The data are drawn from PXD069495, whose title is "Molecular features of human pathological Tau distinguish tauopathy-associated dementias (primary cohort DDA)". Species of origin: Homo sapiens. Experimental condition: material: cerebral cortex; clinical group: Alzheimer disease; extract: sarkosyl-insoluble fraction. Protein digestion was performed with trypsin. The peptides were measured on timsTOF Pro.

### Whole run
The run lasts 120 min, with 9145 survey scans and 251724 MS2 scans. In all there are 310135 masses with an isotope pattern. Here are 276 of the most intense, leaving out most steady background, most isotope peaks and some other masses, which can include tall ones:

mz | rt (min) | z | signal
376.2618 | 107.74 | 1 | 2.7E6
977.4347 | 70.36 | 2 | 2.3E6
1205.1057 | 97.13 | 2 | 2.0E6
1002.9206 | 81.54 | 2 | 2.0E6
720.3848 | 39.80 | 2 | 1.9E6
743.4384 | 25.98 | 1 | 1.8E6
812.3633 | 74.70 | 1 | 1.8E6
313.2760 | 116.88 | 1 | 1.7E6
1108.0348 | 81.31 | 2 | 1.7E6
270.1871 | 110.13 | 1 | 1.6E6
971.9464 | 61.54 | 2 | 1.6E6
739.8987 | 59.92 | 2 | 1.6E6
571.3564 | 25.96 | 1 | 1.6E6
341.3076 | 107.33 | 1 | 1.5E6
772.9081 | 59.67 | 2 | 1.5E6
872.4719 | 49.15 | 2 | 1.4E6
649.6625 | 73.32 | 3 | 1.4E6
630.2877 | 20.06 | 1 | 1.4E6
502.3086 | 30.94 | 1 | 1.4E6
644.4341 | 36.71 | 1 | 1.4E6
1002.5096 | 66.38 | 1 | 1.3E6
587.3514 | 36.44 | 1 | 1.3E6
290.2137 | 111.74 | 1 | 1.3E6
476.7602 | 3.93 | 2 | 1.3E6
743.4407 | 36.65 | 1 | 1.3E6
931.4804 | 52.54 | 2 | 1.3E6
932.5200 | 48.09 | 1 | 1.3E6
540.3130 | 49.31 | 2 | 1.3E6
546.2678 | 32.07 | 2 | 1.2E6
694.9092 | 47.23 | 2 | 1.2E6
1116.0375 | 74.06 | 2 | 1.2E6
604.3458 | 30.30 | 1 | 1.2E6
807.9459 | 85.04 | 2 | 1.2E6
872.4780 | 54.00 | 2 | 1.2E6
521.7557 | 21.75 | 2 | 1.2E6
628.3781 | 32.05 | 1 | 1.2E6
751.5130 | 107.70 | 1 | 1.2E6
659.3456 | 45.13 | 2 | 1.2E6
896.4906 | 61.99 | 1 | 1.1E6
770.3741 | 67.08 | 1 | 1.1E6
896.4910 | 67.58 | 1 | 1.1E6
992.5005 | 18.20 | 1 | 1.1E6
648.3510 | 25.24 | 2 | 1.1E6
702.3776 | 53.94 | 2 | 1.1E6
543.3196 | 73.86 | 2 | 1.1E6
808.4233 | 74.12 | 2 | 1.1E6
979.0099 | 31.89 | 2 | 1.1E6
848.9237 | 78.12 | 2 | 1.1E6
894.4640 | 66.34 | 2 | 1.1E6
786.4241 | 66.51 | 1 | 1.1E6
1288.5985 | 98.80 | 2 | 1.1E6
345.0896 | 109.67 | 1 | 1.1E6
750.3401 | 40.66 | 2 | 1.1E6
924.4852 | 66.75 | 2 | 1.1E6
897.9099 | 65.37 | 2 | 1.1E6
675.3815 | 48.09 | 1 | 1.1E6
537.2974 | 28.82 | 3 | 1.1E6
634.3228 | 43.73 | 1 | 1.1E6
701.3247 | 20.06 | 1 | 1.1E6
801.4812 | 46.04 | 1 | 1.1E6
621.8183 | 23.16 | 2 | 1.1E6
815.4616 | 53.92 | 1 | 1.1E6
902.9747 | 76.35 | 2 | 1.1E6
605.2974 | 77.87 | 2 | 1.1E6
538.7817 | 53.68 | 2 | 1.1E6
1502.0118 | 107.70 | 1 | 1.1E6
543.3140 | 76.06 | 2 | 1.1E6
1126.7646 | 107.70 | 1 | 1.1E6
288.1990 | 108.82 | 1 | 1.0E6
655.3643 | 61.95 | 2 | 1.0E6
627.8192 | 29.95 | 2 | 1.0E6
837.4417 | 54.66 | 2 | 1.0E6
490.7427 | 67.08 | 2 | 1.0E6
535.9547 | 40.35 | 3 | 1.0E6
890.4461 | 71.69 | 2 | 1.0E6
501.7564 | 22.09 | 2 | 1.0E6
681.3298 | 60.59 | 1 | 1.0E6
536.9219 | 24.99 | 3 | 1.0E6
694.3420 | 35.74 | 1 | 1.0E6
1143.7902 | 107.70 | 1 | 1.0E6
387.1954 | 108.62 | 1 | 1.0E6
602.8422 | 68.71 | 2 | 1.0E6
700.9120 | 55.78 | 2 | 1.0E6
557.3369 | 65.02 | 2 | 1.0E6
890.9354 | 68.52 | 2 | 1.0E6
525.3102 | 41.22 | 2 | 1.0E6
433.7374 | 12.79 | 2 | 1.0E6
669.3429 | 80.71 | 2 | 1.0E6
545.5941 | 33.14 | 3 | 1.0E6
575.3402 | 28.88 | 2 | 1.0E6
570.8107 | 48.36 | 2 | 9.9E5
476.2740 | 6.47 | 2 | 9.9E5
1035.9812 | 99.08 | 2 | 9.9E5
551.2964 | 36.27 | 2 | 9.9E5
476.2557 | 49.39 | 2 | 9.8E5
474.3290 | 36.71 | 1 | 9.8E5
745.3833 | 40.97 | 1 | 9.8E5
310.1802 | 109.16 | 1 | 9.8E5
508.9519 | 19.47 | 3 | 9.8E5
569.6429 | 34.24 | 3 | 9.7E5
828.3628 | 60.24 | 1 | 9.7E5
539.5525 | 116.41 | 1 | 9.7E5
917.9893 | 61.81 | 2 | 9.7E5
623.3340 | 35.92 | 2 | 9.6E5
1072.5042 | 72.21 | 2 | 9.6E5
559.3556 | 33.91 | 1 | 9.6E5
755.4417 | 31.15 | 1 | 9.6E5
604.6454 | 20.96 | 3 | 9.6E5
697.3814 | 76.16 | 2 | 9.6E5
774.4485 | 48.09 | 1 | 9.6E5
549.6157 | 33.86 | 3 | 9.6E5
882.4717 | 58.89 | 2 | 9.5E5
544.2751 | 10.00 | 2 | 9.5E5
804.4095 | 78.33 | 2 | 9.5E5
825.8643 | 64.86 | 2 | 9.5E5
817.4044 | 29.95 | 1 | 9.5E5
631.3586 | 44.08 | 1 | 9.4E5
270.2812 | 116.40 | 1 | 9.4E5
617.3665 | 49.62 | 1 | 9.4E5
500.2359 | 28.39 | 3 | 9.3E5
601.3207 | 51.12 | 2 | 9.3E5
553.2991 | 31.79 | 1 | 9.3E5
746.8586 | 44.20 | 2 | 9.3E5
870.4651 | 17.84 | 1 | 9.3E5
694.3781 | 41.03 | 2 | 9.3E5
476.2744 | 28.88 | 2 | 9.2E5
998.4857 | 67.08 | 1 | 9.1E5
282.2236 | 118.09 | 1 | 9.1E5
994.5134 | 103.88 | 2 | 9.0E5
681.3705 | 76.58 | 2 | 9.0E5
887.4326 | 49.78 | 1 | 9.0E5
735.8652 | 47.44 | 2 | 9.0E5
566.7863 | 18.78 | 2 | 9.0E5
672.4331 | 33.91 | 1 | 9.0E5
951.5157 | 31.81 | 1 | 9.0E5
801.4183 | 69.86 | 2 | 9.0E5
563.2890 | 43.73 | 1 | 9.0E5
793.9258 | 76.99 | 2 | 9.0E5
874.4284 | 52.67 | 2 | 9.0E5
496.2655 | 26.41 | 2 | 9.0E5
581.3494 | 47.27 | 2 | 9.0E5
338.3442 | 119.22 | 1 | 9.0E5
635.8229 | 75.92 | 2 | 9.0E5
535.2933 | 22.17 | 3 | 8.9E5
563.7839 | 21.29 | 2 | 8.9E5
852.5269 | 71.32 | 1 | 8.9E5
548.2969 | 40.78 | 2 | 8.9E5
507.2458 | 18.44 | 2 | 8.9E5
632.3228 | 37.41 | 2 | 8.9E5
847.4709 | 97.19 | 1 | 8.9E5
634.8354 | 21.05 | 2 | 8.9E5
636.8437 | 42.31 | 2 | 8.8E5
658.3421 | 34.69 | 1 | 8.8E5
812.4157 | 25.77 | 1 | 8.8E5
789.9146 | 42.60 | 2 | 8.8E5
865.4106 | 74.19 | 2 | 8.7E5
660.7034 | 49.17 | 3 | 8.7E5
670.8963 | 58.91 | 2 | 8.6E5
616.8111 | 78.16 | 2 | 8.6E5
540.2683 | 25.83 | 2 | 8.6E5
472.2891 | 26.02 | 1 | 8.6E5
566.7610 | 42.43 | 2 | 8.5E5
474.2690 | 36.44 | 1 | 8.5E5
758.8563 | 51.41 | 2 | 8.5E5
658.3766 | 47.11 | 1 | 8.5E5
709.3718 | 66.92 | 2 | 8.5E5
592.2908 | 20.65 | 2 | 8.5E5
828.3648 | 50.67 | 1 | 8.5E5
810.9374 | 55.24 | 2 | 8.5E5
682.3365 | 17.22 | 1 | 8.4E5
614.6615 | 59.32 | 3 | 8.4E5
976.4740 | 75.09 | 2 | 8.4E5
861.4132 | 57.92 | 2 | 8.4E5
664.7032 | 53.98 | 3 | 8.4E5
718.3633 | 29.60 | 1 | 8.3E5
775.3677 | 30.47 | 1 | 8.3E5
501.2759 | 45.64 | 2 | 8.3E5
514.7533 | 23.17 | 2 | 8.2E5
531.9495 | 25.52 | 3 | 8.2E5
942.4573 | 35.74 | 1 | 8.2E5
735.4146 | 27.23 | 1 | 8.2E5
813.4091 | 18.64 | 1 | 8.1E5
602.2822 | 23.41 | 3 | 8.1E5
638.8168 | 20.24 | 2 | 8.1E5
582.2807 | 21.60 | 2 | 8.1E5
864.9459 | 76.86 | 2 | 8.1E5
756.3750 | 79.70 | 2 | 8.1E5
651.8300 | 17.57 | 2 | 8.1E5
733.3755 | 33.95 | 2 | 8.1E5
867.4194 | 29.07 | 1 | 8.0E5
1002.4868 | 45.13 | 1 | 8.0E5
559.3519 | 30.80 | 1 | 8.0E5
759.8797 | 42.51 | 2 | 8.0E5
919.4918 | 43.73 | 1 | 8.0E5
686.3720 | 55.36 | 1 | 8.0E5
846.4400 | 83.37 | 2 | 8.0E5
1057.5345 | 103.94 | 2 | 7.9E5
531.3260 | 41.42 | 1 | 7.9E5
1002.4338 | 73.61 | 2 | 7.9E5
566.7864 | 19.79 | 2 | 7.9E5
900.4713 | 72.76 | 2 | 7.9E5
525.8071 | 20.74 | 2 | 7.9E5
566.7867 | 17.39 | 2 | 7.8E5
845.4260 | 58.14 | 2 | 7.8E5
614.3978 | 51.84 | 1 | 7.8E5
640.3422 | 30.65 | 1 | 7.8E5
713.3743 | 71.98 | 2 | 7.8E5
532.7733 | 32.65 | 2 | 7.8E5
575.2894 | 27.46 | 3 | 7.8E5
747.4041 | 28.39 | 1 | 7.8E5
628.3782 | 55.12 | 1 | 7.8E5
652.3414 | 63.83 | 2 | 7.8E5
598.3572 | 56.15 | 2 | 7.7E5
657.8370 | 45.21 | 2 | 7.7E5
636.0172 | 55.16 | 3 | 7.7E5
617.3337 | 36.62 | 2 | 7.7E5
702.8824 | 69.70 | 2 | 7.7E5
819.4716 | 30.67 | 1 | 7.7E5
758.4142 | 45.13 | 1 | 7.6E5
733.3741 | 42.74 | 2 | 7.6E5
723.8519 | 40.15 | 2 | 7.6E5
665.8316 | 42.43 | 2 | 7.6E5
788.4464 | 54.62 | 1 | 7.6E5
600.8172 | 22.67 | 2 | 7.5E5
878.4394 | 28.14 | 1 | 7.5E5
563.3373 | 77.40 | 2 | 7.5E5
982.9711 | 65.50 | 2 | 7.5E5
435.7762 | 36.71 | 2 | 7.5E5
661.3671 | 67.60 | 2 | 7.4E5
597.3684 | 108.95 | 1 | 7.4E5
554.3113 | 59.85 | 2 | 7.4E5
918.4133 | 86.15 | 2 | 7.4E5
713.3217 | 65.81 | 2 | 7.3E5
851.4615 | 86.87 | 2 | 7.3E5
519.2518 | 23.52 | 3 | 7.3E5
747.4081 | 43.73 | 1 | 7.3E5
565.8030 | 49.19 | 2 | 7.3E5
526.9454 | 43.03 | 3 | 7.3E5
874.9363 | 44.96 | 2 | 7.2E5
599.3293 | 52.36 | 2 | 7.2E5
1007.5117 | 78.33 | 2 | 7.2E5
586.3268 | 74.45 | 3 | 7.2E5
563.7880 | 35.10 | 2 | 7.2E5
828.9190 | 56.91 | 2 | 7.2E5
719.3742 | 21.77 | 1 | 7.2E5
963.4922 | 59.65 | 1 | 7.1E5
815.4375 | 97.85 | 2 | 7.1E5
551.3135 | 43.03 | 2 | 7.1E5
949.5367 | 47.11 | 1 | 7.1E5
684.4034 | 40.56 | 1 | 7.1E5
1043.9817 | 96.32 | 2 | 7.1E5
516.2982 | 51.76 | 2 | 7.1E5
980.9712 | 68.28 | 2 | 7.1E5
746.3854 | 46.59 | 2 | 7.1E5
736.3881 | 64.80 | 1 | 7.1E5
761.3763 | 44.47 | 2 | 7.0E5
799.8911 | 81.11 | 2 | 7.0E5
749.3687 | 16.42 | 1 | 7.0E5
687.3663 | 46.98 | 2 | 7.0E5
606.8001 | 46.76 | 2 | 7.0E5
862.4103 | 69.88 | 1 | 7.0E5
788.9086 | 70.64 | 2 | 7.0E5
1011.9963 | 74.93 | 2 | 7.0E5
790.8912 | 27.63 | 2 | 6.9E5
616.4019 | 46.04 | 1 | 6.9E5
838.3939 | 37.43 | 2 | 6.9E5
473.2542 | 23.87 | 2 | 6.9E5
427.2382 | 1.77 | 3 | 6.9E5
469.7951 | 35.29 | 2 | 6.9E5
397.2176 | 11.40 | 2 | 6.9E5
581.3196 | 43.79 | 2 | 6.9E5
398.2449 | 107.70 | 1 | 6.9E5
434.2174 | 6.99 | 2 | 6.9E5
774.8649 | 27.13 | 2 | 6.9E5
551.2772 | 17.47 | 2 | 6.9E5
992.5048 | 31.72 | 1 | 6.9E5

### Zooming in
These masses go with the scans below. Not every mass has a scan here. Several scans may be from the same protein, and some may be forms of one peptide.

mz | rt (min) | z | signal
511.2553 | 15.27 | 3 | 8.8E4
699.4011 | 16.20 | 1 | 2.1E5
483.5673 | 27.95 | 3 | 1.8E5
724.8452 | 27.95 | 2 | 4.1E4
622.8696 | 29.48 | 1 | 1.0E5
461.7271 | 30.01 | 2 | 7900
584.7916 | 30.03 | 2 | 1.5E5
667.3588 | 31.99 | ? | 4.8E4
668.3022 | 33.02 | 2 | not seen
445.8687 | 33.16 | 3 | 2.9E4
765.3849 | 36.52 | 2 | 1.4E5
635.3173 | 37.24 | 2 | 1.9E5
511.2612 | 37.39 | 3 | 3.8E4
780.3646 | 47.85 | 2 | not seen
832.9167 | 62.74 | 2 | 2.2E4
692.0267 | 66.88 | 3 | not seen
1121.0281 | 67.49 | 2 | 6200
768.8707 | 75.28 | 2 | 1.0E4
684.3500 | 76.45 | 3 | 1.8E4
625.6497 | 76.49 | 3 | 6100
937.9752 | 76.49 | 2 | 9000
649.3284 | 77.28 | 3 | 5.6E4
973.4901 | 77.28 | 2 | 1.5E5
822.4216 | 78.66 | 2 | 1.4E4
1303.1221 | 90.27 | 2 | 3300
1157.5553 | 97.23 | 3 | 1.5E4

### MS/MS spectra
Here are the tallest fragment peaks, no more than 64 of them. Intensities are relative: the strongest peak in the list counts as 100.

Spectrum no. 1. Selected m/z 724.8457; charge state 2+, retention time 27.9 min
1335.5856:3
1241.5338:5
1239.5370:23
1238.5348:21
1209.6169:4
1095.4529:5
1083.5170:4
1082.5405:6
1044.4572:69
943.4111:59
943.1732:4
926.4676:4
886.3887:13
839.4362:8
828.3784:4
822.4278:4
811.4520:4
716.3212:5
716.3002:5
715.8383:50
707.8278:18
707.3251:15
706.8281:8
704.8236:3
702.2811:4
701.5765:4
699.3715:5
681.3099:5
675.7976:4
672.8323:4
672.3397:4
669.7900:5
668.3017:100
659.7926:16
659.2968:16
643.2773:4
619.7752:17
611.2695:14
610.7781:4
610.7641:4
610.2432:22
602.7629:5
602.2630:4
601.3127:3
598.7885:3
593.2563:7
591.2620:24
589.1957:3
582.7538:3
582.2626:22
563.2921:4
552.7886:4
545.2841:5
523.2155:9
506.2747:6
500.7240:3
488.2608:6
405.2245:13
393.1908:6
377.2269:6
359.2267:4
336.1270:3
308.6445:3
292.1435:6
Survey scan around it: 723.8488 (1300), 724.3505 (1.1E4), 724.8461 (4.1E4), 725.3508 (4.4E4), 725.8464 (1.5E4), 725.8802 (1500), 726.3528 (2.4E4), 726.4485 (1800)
Interpreted peaks:
ion	m/z
y11++	668.3017
y8	1044.4572
y7	943.4111
precursor-H2O++	715.8383
y9++	591.2620
y10 13C	1239.5370
y4	610.2432
y9-H2O++	582.2626
y10	1238.5348
y10++	619.7752
y11-NH3++	659.7926
y11-H2O++	659.2968
y10-NH3++	611.2695
y6	886.3887
b4	405.2245
y3	523.2155
b8	839.4362
b5	506.2747
b5-H2O	488.2608
a4	377.2269
precursor-NH3++	716.3212
b6-H2O	545.2841
b6	563.2921
y10-H2O++	610.7641
b9	926.4676
y11	1335.5856
y9-NH3++	582.7538
Peptide: LPGHTGYLSC[Propionamide]C[Propionamide]R, 99%
Protein: Guanine nucleotide-binding protein G(I)/G(S)/G(T) subunit beta-2 (GNB2, P62879) (or a close relative)

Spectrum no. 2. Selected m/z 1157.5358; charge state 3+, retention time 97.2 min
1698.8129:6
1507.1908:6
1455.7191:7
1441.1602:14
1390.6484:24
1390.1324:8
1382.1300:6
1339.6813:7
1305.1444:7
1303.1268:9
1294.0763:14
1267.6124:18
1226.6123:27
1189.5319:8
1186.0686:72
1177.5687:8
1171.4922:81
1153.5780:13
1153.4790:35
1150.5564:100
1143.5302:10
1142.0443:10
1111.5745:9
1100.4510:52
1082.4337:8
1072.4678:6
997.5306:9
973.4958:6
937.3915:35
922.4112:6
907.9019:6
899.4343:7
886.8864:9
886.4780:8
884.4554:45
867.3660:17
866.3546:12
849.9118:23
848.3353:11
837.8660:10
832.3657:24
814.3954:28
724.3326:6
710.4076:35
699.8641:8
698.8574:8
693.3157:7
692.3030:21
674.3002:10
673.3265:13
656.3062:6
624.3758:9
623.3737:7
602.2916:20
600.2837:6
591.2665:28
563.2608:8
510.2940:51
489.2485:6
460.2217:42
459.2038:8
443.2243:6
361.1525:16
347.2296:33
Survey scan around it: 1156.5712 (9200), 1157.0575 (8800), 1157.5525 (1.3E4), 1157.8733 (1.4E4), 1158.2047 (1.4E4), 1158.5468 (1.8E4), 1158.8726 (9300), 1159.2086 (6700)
Interpreted peaks:
ion	m/z
y21++	1150.5564
b10	1171.4922
y22++	1186.0686
b9	1100.4510
y4	510.2940
y7	884.4554
b4	460.2217
b10-H2O	1153.4790
y6	710.4076
b8	937.3915
y3	347.2296
y14++	814.3954
b5	591.2665
y10	1226.6123
y15++	849.9118
b6	692.3030
internal-PSGNFV	602.2916
y23++	1267.6124
b3	361.1525
b7	866.3546
b7-H2O	848.3353
b6-H2O	674.3002
y21-NH3++	1142.0443
y9	1111.5745
y24++	1303.1268
y8	997.5306
y22-NH3++	1177.5687
y25++	1390.1324
b9-H2O	1082.4337
a5	563.2608
y12++	698.8574
y5	623.3737
y16++	899.4343
y11	1339.6813
y15	1698.8129
Peptide: SSWVMTC[Propionamide]AYAPSGNFVAC[Propionamide]GGLDNIC[Propionamide]SIYSLK, 99%
Protein: Guanine nucleotide-binding protein G(I)/G(S)/G(T) subunit beta-2 (GNB2, P62879)

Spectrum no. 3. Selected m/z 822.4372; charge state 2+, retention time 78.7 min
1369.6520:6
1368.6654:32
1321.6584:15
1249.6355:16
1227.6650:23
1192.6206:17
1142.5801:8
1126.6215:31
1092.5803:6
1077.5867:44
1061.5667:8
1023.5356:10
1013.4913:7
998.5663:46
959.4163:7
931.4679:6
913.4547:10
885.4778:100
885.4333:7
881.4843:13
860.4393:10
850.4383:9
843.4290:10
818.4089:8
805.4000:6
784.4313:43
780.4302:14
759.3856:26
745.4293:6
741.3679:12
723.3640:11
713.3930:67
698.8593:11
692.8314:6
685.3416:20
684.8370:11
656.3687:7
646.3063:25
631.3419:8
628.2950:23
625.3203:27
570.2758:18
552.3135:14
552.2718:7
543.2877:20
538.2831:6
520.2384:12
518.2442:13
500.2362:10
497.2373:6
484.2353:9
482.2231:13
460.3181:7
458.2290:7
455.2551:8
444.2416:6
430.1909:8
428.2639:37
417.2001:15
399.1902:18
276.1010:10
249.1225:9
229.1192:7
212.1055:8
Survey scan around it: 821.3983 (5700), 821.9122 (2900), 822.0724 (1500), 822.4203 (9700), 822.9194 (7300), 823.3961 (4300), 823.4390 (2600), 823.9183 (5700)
Interpreted peaks:
ion	m/z
y9	885.4778
y7	713.3930
y10	998.5663
y8	784.4313
y4	428.2639
y11	1126.6215
b7	759.3856
b6	646.3063
y12	1227.6650
b6-H2O	628.2950
y5	543.2877
b4-H2O	399.1902
b4	417.2001
b5	518.2442
b7-H2O	741.3679
b5-H2O	500.2362
b9-H2O	913.4547
b8	860.4393
internal-LD	229.1192
y6	656.3687
internal-TLTQ	444.2416
b9	931.4679
Peptide: DSTLTQITAGLDPVGR, 99%
Protein: Guanine nucleotide-binding protein G(I)/G(S)/G(T) subunit beta-2 (GNB2, P62879)

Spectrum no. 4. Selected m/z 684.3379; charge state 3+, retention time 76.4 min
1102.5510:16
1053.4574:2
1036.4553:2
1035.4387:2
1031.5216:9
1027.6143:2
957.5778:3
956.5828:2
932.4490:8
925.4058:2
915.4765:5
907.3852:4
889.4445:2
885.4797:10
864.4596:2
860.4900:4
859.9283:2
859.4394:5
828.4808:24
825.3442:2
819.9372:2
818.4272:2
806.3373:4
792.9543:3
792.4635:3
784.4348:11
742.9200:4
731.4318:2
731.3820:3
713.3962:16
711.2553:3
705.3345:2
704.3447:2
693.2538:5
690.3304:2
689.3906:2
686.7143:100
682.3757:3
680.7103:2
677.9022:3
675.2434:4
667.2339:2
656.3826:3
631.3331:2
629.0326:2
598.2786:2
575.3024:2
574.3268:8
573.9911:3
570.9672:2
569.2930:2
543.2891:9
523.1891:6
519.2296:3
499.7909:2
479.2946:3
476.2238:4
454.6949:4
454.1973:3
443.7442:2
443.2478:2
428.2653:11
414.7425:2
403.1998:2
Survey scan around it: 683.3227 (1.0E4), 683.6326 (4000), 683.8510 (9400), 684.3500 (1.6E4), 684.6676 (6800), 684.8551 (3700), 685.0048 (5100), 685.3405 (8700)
Compared with scan 3, the neutral mass is about 407.13 Da heavier. Recurring here: scan 3's y4, y5, y6, y7, y8 and y9. Shifted by that mass: that scan's b6 to 1053.4574 (b10 here).
Interpreted peaks:
ion	m/z
y7	713.3962
y4	428.2653
y8	784.4348
y9	885.4797
y5	543.2891
b5	523.1891
b7-H2O	693.2538
b9-H2O	907.3852
b9-NH3++	454.6949
b8-H2O	806.3373
b7	711.2553
b9-H2O++	454.1973
y6	656.3826
y9++	443.2478
b10	1053.4574
y10++	499.7909
b9	925.4058
b10-H2O	1035.4387
Peptide: KAC[Trioxidation]GDSTLTQITAGLDPVGR, 70%
Protein: Guanine nucleotide-binding protein G(I)/G(S)/G(T) subunit beta-2 (GNB2, P62879), if the peptide is right

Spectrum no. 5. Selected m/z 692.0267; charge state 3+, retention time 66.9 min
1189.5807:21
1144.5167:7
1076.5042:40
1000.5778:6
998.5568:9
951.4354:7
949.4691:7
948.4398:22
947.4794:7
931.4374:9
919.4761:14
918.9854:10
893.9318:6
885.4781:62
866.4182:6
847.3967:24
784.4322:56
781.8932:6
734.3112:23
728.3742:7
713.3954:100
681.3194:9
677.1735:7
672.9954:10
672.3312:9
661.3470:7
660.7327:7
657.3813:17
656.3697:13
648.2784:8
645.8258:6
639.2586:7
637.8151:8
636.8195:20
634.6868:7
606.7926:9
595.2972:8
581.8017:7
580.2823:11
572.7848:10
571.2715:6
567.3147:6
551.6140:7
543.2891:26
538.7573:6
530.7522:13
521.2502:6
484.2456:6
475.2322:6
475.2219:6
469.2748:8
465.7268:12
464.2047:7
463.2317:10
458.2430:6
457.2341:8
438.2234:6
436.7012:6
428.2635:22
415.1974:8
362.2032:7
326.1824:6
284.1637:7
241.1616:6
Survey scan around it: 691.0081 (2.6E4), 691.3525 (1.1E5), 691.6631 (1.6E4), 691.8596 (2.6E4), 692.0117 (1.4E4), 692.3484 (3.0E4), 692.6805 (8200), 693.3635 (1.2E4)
Against scan 3, the neutral mass is about 430.20 Da heavier. The peaks in common include that scan's y4, y5, y6, y7, y8, y9 and y10. Moved by the same mass: scan 3's b4 to 847.3967 (b8 here), b5 to 948.4398 (b9 here), b6 to 1076.5042 (b10 here), b7 to 1189.5807 (b11 here).
Interpreted peaks:
ion	m/z
y7	713.3954
y9	885.4781
y8	784.4322
b10	1076.5042
y5	543.2891
b8	847.3967
b7	734.3112
y4	428.2635
b9	948.4398
b11	1189.5807
b12-H2O++	636.8195
y6	656.3697
b9-H2O++	465.7268
b13-H2O++	672.3312
y10	998.5568
b8-H2O++	415.1974
b11++	595.2972
b10++	538.7573
b12++	645.8258
Peptide: KAC[Propionamide]GDSTLTQITAGLDPVGR, 99%
Protein: Guanine nucleotide-binding protein G(I)/G(S)/G(T) subunit beta-2 (GNB2, P62879)

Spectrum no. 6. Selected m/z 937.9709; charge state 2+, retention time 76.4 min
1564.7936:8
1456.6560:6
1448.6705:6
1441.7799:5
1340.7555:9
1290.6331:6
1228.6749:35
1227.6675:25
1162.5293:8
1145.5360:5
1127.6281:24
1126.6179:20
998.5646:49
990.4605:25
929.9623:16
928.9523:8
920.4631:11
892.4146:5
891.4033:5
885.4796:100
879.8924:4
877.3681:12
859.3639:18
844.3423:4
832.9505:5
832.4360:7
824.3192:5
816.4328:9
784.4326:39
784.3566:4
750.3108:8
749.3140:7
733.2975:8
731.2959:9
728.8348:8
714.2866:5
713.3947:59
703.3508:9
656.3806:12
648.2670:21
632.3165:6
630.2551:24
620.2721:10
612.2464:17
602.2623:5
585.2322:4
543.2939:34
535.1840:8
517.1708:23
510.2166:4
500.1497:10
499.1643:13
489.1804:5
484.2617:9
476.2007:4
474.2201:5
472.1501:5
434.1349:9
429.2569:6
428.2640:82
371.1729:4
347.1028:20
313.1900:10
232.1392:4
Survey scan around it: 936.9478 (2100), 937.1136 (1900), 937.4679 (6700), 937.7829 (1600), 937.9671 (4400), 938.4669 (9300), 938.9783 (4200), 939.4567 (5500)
Relative to scan 5, this peptide measures about 199.13 Da lighter. Shared peaks include that scan's y4, y5, y6, y7, y8, y9 and y10. Moved by the same mass: that scan's b7 to 535.1840 (b5 here), b8 to 648.2670 (b6 here), b9 to 749.3140 (b7 here), b10 to 877.3681 (b8 here), b11 to 990.4605 (b9 here).
Interpreted peaks:
ion	m/z
y9	885.4796
y4	428.2640
y7	713.3947
y10	998.5646
y8	784.4326
y12 13C	1228.6749
y5	543.2939
b9	990.4605
y12	1227.6675
b6-H2O	630.2551
y11 13C	1127.6281
b5-H2O	517.1708
b6	648.2670
b3	347.1028
y11	1126.6179
b8-H2O	859.3639
b8	877.3681
y6	656.3806
a6	620.2721
y13	1340.7555
b4	434.1349
b7-H2O	731.2959
b5	535.1840
precursor-H2O++	928.9523
b11	1162.5293
b7	749.3140
y14	1441.7799
b11-NH3	1145.5360
y2	232.1392
Peptide: C[Propionamide]GDSTLTQITAGLDPVGR, 99%
Protein: Guanine nucleotide-binding protein G(I)/G(S)/G(T) subunit beta-2 (GNB2, P62879)

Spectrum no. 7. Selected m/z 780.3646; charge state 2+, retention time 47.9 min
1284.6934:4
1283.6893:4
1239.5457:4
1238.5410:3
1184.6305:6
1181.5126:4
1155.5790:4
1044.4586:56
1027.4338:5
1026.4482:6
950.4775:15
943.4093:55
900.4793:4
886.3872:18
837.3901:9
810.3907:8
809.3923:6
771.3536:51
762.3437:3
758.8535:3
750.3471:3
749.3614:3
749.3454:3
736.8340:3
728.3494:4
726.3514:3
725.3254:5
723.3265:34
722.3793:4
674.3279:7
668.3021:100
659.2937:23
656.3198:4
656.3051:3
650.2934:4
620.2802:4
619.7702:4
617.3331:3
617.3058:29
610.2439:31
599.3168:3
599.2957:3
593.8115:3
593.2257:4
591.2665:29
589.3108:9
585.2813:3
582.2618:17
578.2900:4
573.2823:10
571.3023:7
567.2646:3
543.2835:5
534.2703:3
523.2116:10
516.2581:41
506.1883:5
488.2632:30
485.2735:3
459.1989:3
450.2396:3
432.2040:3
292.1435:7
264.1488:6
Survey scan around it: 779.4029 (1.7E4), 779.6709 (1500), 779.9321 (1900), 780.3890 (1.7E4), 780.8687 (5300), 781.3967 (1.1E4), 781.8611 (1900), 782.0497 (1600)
Against scan 1, this peptide measures about 111.04 Da heavier. Shared peaks include scan 1's y4, y6, y7, y8, y9++, y10, y10++ and y11++. Moved by the same mass: scan 1's b4 to 516.2581 (b5 here), b5 to 617.3058 (b6 here), b6 to 674.3279 (b7 here), b8 to 950.4775 (b9 here).
Interpreted peaks:
ion	m/z
y11++	668.3021
y8	1044.4586
y7	943.4093
precursor-H2O++	771.3536
b5	516.2581
y5	723.3265
y4	610.2439
a5	488.2632
b6	617.3058
y9++	591.2665
y11-H2O++	659.2937
y6	886.3872
y9-H2O++	582.2618
b9	950.4775
y3	523.2116
a6	589.3108
b8	837.3901
b7	674.3279
a8	809.3923
y8-H2O	1026.4482
y3-NH3	506.1883
y8-NH3	1027.4338
y10 13C	1239.5457
y4-NH3	593.2257
b7-H2O	656.3198
y9	1181.5126
y10++	619.7702
b6-H2O	599.2957
y10	1238.5410
internal-HTGY	459.1989
Peptide: [Glu->pyro-Glu]-ELPGHTGYLSC[Propionamide]C[Propionamide]R, 75%
Protein: Guanine nucleotide-binding protein G(I)/G(S)/G(T) subunit beta-2 (GNB2, P62879) (or a close relative), if the peptide is right

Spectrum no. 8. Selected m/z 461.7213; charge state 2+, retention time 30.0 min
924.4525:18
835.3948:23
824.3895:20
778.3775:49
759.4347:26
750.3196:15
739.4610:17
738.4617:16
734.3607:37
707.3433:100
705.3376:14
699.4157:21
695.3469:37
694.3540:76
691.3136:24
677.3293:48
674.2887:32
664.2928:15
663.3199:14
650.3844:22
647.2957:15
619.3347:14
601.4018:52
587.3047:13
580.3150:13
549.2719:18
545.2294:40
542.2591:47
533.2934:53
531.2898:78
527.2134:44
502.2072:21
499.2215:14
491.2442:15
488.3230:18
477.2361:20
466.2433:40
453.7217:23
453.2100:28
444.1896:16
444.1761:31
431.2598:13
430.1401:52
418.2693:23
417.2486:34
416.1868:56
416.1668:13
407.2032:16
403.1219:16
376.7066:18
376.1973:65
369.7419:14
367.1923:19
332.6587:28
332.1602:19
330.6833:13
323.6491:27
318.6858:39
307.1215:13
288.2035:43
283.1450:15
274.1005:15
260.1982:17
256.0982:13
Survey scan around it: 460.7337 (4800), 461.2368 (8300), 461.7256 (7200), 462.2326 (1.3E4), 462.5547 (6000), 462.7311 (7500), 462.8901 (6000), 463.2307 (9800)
Interpreted peaks:
ion	m/z
y6	707.3433
y5	533.2934
y7	778.3775
precursor-NH3++	453.2100
y8	835.3948
y4	418.2693
y2	260.1982
Peptide: SGAC[Propionamide]DASIK, 99%
Protein: Guanine nucleotide-binding protein G(I)/G(S)/G(T) subunit beta-2 (GNB2, P62879)

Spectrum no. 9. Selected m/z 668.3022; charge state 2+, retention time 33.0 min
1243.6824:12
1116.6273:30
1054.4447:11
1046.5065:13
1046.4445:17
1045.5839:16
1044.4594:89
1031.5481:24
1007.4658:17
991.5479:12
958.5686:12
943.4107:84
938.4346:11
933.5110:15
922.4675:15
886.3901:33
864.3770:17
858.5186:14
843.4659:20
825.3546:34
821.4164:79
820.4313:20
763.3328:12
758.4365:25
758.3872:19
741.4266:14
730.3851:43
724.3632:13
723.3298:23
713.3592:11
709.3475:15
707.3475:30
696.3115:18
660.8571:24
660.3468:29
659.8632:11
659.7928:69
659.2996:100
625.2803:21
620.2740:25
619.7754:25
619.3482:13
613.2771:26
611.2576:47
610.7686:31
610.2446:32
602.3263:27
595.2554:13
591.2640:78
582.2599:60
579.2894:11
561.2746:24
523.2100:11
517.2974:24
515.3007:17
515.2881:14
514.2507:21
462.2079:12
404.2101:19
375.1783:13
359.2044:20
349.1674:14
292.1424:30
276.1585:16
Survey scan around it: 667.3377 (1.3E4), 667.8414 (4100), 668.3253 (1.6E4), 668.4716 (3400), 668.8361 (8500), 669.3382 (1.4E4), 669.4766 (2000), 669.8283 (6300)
Against scan 1, this peptide measures about 113.09 Da lighter. The peaks in common include scan 1's y3, y4, y6, y7, y8, y9++ and y10++. Moved by the same mass: that scan's b4 to 292.1424 (b3 here).
Interpreted peaks:
ion	m/z
precursor-H2O++	659.2996
y8	1044.4594
y7	943.4107
y9++	591.2640
precursor-NH3++	659.7928
y9-H2O++	582.2599
y10-NH3++	611.2576
y6	886.3901
y4	610.2446
y10-H2O++	610.7686
b3	292.1424
b6	613.2771
y10++	619.7754
y10++ 13C	620.2740
y5	723.3298
y2	349.1674
b6-H2O	595.2554
b4-H2O	375.1783
y3	523.2100
Peptide: PGHTGYLSC[Propionamide]C[Propionamide]R, 99%
Protein: Guanine nucleotide-binding protein G(I)/G(S)/G(T) subunit beta-2 (GNB2, P62879) (or a close relative)

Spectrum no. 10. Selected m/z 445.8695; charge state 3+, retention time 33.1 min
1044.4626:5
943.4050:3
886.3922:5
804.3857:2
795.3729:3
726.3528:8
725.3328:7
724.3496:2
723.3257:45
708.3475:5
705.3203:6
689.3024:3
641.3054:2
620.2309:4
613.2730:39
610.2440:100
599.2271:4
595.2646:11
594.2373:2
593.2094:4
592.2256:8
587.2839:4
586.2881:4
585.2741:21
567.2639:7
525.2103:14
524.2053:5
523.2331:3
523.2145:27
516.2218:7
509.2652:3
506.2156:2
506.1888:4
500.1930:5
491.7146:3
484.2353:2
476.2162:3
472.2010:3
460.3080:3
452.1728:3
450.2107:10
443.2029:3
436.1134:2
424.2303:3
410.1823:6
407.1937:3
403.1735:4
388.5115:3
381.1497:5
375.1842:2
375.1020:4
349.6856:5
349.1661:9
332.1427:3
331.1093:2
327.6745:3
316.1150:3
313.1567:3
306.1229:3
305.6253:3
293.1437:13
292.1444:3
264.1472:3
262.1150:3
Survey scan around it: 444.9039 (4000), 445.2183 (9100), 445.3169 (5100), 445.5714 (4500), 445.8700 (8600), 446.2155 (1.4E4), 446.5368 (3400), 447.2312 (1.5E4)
Same neutral mass as scan 9, in a different charge state and at about the same time. Shared peaks include that scan's b6, y2, y3, y4, y5, y6, y7 and y8.
Interpreted peaks:
ion	m/z
y4	610.2440
y5	723.3257
b6	613.2730
y3	523.2145
a6	585.2741
b6-H2O	595.2646
b5	450.2107
y2	349.1661
b7	726.3528
y4-H2O	592.2256
y5-H2O	705.3203
b7-H2O	708.3475
y6	886.3922
y8	1044.4626
y4-NH3	593.2094
y3-NH3	506.1888
b8-H2O	795.3729
y4++	305.6253
y7	943.4050
b3	292.1444
a3	264.1472
b8++	407.1937
y2-NH3	332.1427
b4-H2O	375.1842
Peptide: PGHTGYLSC[Propionamide]C[Propionamide]R, 99%
Protein: Guanine nucleotide-binding protein G(I)/G(S)/G(T) subunit beta-2 (GNB2, P62879) (or a close relative)

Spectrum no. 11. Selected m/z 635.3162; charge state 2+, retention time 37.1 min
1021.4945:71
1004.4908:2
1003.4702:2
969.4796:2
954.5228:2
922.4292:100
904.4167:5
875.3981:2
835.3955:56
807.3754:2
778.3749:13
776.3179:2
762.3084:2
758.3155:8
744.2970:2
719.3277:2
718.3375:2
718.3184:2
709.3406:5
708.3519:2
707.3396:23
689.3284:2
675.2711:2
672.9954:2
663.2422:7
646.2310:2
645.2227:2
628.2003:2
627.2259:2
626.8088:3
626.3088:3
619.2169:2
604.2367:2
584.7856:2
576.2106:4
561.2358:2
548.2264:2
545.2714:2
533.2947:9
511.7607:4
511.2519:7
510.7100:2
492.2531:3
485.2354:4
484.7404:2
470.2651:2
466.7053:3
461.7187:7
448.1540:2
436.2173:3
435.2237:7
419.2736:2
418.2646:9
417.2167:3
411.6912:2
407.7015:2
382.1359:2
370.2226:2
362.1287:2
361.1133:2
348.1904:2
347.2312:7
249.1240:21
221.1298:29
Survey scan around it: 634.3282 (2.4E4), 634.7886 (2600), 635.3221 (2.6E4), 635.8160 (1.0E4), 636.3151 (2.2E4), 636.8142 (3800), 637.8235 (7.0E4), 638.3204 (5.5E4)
Relative to scan 8, this peptide measures about 347.19 Da heavier. Recurring here: scan 8's y4, y5, y6, y7 and y8.
Interpreted peaks:
ion	m/z
y9	922.4292
y10	1021.4945
y8	835.3955
a2	221.1298
y6	707.3396
b2	249.1240
y7	778.3749
y4	418.2646
y5	533.2947
b4	435.2237
y3	347.2312
y9++	461.7187
y10++	511.2519
y9-H2O	904.4167
precursor-H2O++ 13C	626.8088
precursor-H2O++	626.3088
b4-H2O	417.2167
b7-H2O	719.3277
y11++	584.7856
b3	348.1904
b6-H2O	545.2714
y6-H2O	689.3284
Peptide: TFVSGAC[Propionamide]DASIK, 99%
Protein: Guanine nucleotide-binding protein G(I)/G(S)/G(T) subunit beta-2 (GNB2, P62879)

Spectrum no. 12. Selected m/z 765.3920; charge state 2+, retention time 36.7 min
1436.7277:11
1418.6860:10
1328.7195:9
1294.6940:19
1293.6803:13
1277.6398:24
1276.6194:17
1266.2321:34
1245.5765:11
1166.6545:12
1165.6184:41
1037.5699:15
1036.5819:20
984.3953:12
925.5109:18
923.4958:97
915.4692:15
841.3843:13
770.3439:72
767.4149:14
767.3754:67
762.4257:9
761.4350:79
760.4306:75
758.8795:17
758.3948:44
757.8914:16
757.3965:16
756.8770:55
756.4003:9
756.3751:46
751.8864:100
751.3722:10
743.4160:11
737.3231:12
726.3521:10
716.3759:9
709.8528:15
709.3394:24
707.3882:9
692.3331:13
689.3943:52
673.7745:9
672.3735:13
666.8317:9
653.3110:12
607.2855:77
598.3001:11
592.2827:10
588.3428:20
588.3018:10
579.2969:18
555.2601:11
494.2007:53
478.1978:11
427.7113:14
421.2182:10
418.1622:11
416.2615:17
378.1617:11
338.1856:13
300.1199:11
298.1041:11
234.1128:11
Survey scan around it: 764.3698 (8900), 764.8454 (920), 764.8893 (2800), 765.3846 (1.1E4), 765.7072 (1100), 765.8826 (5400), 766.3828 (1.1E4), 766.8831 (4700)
Interpreted peaks:
ion	m/z
y8	923.4958
b5	607.2855
y7	760.4306
b6	770.3439
precursor-NH3++	756.8770
precursor-H2O++	756.3751
y3	416.2615
Peptide: FSRTDYVASSIQR, 65%; FSRTDYAVSSIQR, 25%
The order of two neighbouring residues is in doubt.
Protein: Dual oxidase 2 (DUOX2, Q9NRD8), if the peptide is right

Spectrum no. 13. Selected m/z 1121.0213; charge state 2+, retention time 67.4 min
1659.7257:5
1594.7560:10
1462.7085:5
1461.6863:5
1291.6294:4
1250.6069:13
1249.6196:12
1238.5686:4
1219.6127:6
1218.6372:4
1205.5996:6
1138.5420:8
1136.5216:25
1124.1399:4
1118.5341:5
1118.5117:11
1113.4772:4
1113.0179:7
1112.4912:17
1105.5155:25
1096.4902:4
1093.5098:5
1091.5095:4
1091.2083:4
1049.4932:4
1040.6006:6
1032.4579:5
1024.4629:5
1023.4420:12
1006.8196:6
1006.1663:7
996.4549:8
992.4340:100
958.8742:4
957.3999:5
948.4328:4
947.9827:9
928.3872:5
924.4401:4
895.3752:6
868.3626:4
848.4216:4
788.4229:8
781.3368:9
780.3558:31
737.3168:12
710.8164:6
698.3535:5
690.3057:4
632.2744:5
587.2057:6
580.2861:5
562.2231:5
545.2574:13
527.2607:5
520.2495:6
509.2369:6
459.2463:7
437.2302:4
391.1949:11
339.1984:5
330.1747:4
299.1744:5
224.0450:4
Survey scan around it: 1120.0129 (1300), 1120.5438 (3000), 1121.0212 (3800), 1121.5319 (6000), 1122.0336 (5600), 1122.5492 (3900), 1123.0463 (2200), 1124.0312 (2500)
Interpreted peaks:
ion	m/z
y8	992.4340
y6	780.3558
b11	1136.5216
y9	1105.5155
precursor-NH3++	1112.4912
b12	1249.6196
b10	1023.4420
b7	737.3168
y3	391.1949
b11-H2O	1118.5117
y7	895.3752
internal-NAL	299.1744
b14	1461.6863
b6-H2O	632.2744
Peptide: STSSC[Propionamide]ISTNALLPDPYESER, 90%
Protein: Histone-lysine N-methyltransferase SETD7 (SETD7, Q8WTS6)

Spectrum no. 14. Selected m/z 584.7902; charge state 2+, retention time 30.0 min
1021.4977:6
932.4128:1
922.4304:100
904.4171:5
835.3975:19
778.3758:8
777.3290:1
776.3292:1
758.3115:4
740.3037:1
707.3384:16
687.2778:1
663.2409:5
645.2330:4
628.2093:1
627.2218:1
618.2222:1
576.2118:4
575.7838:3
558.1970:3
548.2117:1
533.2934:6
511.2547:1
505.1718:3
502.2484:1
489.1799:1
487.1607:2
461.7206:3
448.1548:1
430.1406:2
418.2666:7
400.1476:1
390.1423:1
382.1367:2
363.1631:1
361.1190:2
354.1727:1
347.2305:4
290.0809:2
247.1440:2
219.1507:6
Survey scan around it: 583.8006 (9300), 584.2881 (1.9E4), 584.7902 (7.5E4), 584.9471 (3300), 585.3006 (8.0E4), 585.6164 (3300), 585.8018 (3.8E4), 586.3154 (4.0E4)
Against scan 11, the neutral mass is about 101.05 Da lighter. Shared peaks include scan 11's y5, y6, y7, y8, y9, y9++, y10 and y10++. Shifted by that mass: that scan's b3 to 247.1440 (b2 here).
Interpreted peaks:
ion	m/z
y9	922.4304
y8	835.3975
y6	707.3384
y7	778.3758
y4	418.2666
y10	1021.4977
y5	533.2934
a2	219.1507
y9-H2O	904.4171
y3	347.2305
y9++	461.7206
precursor-H2O++	575.7838
b2	247.1440
internal-AC[Propionamide]D	361.1190
internal-C[Propionamide]D	290.0809
internal-SGAC[Propionamide]	390.1423
y10-H2O++	502.2484
y6++	354.1727
y10++	511.2547
Peptide: FVSGAC[Propionamide]DASIK, 99%
Protein: Guanine nucleotide-binding protein G(I)/G(S)/G(T) subunit beta-2 (GNB2, P62879)

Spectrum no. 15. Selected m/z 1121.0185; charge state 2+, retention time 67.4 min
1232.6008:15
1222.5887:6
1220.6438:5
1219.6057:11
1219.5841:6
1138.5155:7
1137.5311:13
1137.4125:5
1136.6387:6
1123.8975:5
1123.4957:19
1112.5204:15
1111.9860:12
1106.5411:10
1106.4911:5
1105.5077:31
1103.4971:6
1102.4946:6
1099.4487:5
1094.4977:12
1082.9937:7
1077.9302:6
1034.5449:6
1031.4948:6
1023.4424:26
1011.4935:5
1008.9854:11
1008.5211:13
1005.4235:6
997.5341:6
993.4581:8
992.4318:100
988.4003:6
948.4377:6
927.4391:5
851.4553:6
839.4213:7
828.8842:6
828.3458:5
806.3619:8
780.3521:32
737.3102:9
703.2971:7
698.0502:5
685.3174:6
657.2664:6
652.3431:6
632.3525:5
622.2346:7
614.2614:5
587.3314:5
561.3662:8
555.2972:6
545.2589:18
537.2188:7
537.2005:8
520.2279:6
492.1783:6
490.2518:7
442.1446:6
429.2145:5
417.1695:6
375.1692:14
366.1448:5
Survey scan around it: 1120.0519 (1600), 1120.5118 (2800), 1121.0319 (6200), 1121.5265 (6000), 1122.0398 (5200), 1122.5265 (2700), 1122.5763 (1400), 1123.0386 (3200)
Same precursor as scan 13 and at about the same time. Recurring here: that scan's b7, b10, y6, y8 and y9.
Interpreted peaks:
ion	m/z
y8	992.4318
y6	780.3521
y9	1105.5077
b10	1023.4424
precursor-NH3++	1112.5204
b12-NH3	1232.6008
internal-SC[Propionamide]I	375.1692
b7	737.3102
b5	537.2005
y4	520.2279
b10-H2O	1005.4235
Peptide: STSSC[Propionamide]ISTNALLPDPYESER, 90%
Protein: Histone-lysine N-methyltransferase SETD7 (SETD7, Q8WTS6)

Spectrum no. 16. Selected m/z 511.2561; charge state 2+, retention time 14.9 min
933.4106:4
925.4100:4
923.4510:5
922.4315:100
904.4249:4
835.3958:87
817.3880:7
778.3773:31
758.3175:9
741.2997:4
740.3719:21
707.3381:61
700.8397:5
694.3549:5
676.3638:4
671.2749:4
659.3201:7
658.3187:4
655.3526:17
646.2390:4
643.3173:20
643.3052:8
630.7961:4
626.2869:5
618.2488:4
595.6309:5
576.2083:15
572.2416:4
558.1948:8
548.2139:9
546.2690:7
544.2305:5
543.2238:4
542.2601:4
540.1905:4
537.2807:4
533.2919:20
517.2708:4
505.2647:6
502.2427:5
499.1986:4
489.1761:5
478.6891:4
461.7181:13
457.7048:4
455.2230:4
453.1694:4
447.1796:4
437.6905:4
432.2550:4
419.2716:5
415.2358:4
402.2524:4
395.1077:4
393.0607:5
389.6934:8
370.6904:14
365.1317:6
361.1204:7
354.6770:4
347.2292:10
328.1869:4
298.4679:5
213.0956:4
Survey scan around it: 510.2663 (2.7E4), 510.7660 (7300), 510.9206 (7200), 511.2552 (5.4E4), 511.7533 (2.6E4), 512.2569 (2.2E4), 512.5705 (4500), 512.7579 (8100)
Relative to scan 8, this peptide measures about 99.07 Da heavier. Shared peaks include that scan's y5, y6, y7 and y8.
Interpreted peaks:
ion	m/z
y9	922.4315
y8	835.3958
y6	707.3381
y7	778.3773
y5	533.2919
y9++	461.7181
y3	347.2292
y7++	389.6934
internal-AC[Propionamide]D	361.1204
y8-H2O	817.3880
precursor-H2O++	502.2427
y9-H2O	904.4249
Peptide: VSGAC[Propionamide]DASIK, 99%
Protein: Guanine nucleotide-binding protein G(I)/G(S)/G(T) subunit beta-2 (GNB2, P62879)

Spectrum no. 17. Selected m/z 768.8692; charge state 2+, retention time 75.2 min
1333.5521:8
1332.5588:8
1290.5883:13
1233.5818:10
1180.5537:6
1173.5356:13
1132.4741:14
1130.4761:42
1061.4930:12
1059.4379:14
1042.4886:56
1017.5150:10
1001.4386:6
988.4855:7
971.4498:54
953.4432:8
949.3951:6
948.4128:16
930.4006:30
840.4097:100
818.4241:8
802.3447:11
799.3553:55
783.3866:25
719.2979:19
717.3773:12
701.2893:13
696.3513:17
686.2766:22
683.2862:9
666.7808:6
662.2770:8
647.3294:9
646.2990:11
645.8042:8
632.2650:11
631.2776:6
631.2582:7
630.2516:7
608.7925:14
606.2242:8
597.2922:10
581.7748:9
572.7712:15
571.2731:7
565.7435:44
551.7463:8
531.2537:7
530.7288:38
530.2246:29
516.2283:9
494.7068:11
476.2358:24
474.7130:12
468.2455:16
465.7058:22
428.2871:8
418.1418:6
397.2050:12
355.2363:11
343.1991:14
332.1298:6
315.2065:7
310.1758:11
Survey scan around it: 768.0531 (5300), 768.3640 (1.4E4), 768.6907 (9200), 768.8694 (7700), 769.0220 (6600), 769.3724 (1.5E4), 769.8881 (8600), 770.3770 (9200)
Interpreted peaks:
ion	m/z
b9-H2O	930.4006
y5	476.2358
b7	719.2979
b9	948.4128
b13	1290.5883
b7-H2O	701.2893
y7	717.3773
b10	1061.4930
b8-H2O	802.3447
b12	1233.5818
y8	818.4241
b6	606.2242
b4	418.1418
Peptide: AC[Propionamide]GDSTLTQITAGLD, 99%
Protein: Guanine nucleotide-binding protein G(I)/G(S)/G(T) subunit beta-2 (GNB2, P62879)

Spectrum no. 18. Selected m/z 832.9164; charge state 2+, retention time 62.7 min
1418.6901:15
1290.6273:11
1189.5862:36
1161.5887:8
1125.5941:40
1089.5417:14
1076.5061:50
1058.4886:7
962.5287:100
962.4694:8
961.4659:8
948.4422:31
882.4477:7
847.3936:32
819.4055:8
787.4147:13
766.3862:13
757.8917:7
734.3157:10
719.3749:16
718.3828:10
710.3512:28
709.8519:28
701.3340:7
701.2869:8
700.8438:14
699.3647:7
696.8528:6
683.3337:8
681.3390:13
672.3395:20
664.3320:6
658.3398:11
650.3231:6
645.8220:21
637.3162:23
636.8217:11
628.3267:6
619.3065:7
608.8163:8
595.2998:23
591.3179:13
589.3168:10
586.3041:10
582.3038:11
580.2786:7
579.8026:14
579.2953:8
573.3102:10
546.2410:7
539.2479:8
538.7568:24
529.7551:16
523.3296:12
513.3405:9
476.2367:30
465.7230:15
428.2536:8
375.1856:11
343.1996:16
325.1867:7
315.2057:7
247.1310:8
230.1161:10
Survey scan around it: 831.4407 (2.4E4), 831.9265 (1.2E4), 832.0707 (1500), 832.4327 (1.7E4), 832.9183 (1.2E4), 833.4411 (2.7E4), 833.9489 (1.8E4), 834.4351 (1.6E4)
Relative to scan 17, this peptide measures about 128.09 Da heavier. The peaks in common include that scan's y5. Moved by the same mass: that scan's b4 to 546.2410 (b5 here), b6 to 734.3157 (b7 here), b7 to 847.3936 (b8 here), b9 to 1076.5061 (b10 here), b10 to 1189.5862 (b11 here).
Interpreted peaks:
ion	m/z
b10	1076.5061
b11	1189.5862
b8	847.3936
b9	948.4422
y5	476.2367
b14++	709.8519
b14++ 13C	710.3512
b10++	538.7568
b11++	595.2998
b12-NH3++	637.3162
b12++	645.8220
b13-H2O++	672.3395
b10-H2O++	529.7551
internal-LTQ	343.1996
b14	1418.6901
b9-H2O++	465.7230
b14-H2O++	700.8438
b13++	681.3390
b15++	766.3862
y4	375.1856
b12-H2O++	636.8217
b12	1290.6273
y6	589.3168
b11-H2O++	586.3041
b7	734.3157
a11	1161.5887
a8	819.4055
y2	247.1310
internal-LTQ-H2O	325.1867
y7-H2O	699.3647
b14-NH3++	701.3340
b15-NH3++	757.8917
b5	546.2410
b10-H2O	1058.4886
Peptide: KAC[Propionamide]GDSTLTQITAGLD, 99%
Protein: Guanine nucleotide-binding protein G(I)/G(S)/G(T) subunit beta-2 (GNB2, P62879)

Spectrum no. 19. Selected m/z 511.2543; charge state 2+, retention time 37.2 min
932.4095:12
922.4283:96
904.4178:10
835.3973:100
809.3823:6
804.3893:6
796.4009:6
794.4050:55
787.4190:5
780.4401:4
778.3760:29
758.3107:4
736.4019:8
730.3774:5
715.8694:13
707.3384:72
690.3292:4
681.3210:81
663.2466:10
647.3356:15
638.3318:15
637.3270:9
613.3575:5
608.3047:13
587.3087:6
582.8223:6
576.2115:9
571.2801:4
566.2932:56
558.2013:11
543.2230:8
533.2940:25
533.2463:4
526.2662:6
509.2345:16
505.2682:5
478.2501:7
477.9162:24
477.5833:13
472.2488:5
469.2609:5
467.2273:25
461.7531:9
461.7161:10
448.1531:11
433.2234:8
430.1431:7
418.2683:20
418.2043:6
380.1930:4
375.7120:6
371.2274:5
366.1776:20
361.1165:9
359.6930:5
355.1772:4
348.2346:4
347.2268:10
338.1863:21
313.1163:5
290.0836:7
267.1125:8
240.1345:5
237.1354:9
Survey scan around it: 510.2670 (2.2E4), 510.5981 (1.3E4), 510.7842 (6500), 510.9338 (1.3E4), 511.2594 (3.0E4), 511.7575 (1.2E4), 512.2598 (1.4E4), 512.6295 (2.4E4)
Same precursor as scan 16, but 22 min later. Shared peaks include that scan's y3, y5, y6, y7, y8, y9 and y9++.
Interpreted peaks:
ion	m/z
y8	835.3973
y9	922.4283
y6	707.3384
y7	778.3760
y5	533.2940
y4	418.2683
y3	347.2268
y9++	461.7161
y9-H2O	904.4178
internal-AC[Propionamide]D	361.1165
y8++	418.2043
Peptide: VSGAC[Propionamide]DASIK, 99%
Protein: Guanine nucleotide-binding protein G(I)/G(S)/G(T) subunit beta-2 (GNB2, P62879)

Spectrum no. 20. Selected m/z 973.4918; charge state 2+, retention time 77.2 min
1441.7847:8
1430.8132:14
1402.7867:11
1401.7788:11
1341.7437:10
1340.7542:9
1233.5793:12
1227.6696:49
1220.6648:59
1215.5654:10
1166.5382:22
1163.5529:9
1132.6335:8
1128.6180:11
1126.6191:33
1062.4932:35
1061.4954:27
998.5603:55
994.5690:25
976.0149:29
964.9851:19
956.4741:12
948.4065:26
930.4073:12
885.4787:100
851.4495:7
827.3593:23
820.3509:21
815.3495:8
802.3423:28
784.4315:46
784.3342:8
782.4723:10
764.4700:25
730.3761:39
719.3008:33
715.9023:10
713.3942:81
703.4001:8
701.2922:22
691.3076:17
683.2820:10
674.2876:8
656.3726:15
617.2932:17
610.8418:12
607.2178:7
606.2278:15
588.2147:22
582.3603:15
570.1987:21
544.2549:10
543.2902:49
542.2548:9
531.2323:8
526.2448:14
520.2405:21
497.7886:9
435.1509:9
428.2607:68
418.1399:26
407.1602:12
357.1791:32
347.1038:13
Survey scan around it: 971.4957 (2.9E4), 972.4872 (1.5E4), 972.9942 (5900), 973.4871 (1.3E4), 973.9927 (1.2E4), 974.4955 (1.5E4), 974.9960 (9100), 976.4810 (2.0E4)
Compared with scan 6, this peptide measures about 71.04 Da heavier. Shared peaks include that scan's y6, y7, y8, y9, y10, y11, y12 and y13. Moved by the same mass: that scan's b3 to 418.1399 (b4 here), b6 to 719.3008 (b7 here), b7 to 820.3509 (b8 here), b8 to 948.4065 (b9 here), b9 to 1061.4954 (b10 here).
Interpreted peaks:
ion	m/z
y9	885.4787
y7	713.3942
y4	428.2607
y10	998.5603
y5	543.2902
y12	1227.6696
y8	784.4315
b10 13C	1062.4932
y11	1126.6191
b7	719.3008
internal-AGLD	357.1791
b8-H2O	802.3423
b10	1061.4954
b4	418.1399
b9	948.4065
b6-H2O	588.2147
b7-H2O	701.2922
b8	820.3509
a7	691.3076
y6	656.3726
internal-C[Propionamide]GD	347.1038
b9-H2O	930.4073
b12	1233.5793
b12-H2O	1215.5654
y13	1340.7542
Peptide: AC[Propionamide]GDSTLTQITAGLDPVGR, 99%
Protein: Guanine nucleotide-binding protein G(I)/G(S)/G(T) subunit beta-2 (GNB2, P62879)

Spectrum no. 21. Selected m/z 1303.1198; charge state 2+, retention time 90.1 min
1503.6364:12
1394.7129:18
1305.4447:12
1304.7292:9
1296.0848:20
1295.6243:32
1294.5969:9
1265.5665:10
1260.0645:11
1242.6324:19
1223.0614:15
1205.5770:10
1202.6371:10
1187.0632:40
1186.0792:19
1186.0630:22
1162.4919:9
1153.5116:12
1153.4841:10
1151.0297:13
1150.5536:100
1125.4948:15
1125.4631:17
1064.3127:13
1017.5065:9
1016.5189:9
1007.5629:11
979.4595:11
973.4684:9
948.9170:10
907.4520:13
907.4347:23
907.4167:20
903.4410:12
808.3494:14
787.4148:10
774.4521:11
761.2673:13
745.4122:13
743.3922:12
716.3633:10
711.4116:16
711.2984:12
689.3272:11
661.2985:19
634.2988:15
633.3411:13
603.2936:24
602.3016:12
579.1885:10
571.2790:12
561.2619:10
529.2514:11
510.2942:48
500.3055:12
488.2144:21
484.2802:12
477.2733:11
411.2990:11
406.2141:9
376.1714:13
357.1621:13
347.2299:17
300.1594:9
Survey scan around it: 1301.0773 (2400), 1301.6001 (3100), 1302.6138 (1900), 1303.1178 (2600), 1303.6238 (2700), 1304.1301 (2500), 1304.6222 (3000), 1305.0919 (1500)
Against scan 2, the neutral mass is about 865.36 Da lighter. Recurring here: scan 2's y3, y4, y21++ and y22++.
Interpreted peaks:
ion	m/z
y21++	1150.5536
y4	510.2942
b9	907.4347
b7	661.2985
y22++	1186.0792
y3	347.2299
internal-IYSL	477.2733
Peptide: AYAPSGNFVAC[Propionamide]GGLDNIC[Propionamide]SIYSLK, 80%
Protein: Guanine nucleotide-binding protein G(I)/G(S)/G(T) subunit beta-2 (GNB2, P62879), if the peptide is right

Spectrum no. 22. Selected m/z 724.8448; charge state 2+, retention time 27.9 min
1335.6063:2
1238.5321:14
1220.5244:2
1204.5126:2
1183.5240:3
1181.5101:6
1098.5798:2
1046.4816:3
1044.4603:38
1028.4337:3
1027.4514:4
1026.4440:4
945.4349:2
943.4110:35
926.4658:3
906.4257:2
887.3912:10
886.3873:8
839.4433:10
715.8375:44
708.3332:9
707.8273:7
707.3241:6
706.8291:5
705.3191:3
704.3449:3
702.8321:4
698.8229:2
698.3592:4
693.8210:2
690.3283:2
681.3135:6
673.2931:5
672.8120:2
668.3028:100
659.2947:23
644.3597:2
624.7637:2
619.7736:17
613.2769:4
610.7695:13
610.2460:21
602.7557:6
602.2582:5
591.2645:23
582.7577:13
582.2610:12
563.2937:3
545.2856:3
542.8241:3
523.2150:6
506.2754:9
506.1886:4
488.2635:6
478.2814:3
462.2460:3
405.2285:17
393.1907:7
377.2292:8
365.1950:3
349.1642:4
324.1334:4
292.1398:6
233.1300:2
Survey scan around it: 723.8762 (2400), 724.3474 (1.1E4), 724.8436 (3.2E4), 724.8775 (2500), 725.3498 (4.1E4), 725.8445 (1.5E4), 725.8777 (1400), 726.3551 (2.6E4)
Same precursor as scan 1 and at about the same time. Recurring here: that scan's y6, y7, y8, y9++, y10, y10++, y11 and y11++.
Interpreted peaks:
ion	m/z
y11++	668.3028
precursor-H2O++	715.8375
y8	1044.4603
y7	943.4110
y9++	591.2645
y11-H2O++	659.2947
y4	610.2460
y10++	619.7736
b4	405.2285
y10	1238.5321
y9-NH3++	582.7577
y10-H2O++	610.7695
y9-H2O++	582.2610
b8	839.4433
b5	506.2754
b7-H2O	708.3332
a4	377.2292
y6	886.3873
internal-PGHT	393.1907
b5-H2O	488.2635
y3	523.2150
y9	1181.5101
internal-PGH	292.1398
y2	349.1642
y8-NH3	1027.4514
y3-NH3	506.1886
internal-PGHTGY	613.2769
y8-H2O	1026.4440
b6-H2O	545.2856
b6	563.2937
y5-H2O	705.3191
b9	926.4658
y11	1335.6063
y10-H2O	1220.5244
Peptide: LPGHTGYLSC[Propionamide]C[Propionamide]R, 99%
Protein: Guanine nucleotide-binding protein G(I)/G(S)/G(T) subunit beta-2 (GNB2, P62879) (or a close relative)

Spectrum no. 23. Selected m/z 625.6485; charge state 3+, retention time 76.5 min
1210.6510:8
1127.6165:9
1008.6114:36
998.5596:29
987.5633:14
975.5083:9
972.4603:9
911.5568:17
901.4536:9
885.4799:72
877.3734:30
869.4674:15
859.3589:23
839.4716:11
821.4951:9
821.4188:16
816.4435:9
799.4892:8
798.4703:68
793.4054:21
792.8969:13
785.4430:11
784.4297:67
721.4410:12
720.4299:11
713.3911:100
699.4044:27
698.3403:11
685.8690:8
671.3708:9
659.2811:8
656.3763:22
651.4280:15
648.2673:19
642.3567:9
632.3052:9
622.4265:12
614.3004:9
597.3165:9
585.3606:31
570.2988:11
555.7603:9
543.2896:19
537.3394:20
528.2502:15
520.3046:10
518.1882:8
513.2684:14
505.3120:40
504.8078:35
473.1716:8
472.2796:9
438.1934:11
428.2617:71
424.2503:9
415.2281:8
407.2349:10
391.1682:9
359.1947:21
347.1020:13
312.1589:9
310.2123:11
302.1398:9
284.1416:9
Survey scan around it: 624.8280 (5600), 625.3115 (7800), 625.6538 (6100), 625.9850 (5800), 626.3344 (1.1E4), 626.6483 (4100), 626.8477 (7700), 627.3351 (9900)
Same neutral mass as scan 6, at another charge and at about the same time. Shared peaks include that scan's b8, y4, y5, y6, y7, y8, y9 and y10.
Interpreted peaks:
ion	m/z
y7	713.3911
y9	885.4799
y4	428.2617
y8	784.4297
b8	877.3734
y10	998.5596
b8-H2O	859.3589
y6	656.3763
b6	648.2673
y5	543.2896
b3	347.1020
y12-NH3	1210.6510
Peptide: C[Propionamide]GDSTLTQITAGLDPVGR, 99%
Protein: Guanine nucleotide-binding protein G(I)/G(S)/G(T) subunit beta-2 (GNB2, P62879)

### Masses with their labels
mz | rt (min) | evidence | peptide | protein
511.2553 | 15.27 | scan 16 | VSGAC[Propionamide]DASIK | GNB2
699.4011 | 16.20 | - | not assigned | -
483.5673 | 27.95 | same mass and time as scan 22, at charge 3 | LPGHTGYLSC[Propionamide]C[Propionamide]R | GNB2 (or a close relative)
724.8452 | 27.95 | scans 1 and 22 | LPGHTGYLSC[Propionamide]C[Propionamide]R | GNB2 (or a close relative)
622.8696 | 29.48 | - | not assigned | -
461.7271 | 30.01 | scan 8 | SGAC[Propionamide]DASIK | GNB2
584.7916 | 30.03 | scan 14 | FVSGAC[Propionamide]DASIK | GNB2
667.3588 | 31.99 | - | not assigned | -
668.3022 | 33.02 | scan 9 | PGHTGYLSC[Propionamide]C[Propionamide]R | GNB2 (or a close relative)
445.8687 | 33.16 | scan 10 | PGHTGYLSC[Propionamide]C[Propionamide]R | GNB2 (or a close relative)
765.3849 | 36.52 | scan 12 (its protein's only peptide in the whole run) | FSRTDYVASSIQR (uncertain) | DUOX2, if the peptide is right (rests on one peptide)
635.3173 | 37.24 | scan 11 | TFVSGAC[Propionamide]DASIK | GNB2
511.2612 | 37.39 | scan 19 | VSGAC[Propionamide]DASIK | GNB2
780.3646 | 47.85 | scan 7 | [Glu->pyro-Glu]-ELPGHTGYLSC[Propionamide]C[Propionamide]R (uncertain) | GNB2 (or a close relative), if the peptide is right
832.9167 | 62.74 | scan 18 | KAC[Propionamide]GDSTLTQITAGLD | GNB2
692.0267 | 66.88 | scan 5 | KAC[Propionamide]GDSTLTQITAGLDPVGR | GNB2
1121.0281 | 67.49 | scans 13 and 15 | STSSC[Propionamide]ISTNALLPDPYESER | SETD7
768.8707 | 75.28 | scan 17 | AC[Propionamide]GDSTLTQITAGLD | GNB2
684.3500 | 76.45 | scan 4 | KAC[Trioxidation]GDSTLTQITAGLDPVGR (uncertain) | GNB2, if the peptide is right
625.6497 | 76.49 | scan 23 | C[Propionamide]GDSTLTQITAGLDPVGR | GNB2
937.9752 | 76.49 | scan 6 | C[Propionamide]GDSTLTQITAGLDPVGR | GNB2
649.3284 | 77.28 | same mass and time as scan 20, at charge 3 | AC[Propionamide]GDSTLTQITAGLDPVGR | GNB2
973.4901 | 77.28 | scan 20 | AC[Propionamide]GDSTLTQITAGLDPVGR | GNB2
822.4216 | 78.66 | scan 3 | DSTLTQITAGLDPVGR | GNB2
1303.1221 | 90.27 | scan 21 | AYAPSGNFVAC[Propionamide]GGLDNIC[Propionamide]SIYSLK (uncertain) | GNB2, if the peptide is right
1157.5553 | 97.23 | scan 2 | SSWVMTC[Propionamide]AYAPSGNFVAC[Propionamide]GGLDNIC[Propionamide]SIYSLK | GNB2

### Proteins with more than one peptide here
- Scans 1, 2, 3, 5, 6, 8, 9, 10, 11, 14, 16, 17, 18, 19, 20, 22 and 23: 13 peptides of Guanine nucleotide-binding protein G(I)/G(S)/G(T) subunit beta-2 (GNB2, P62879). These scans cover residues 23-42, 97-127, 139-150 and 198-209 of its 340 residues. 2 of the peptides could also come from a close relative. Scans 4, 7 and 21 may belong here too.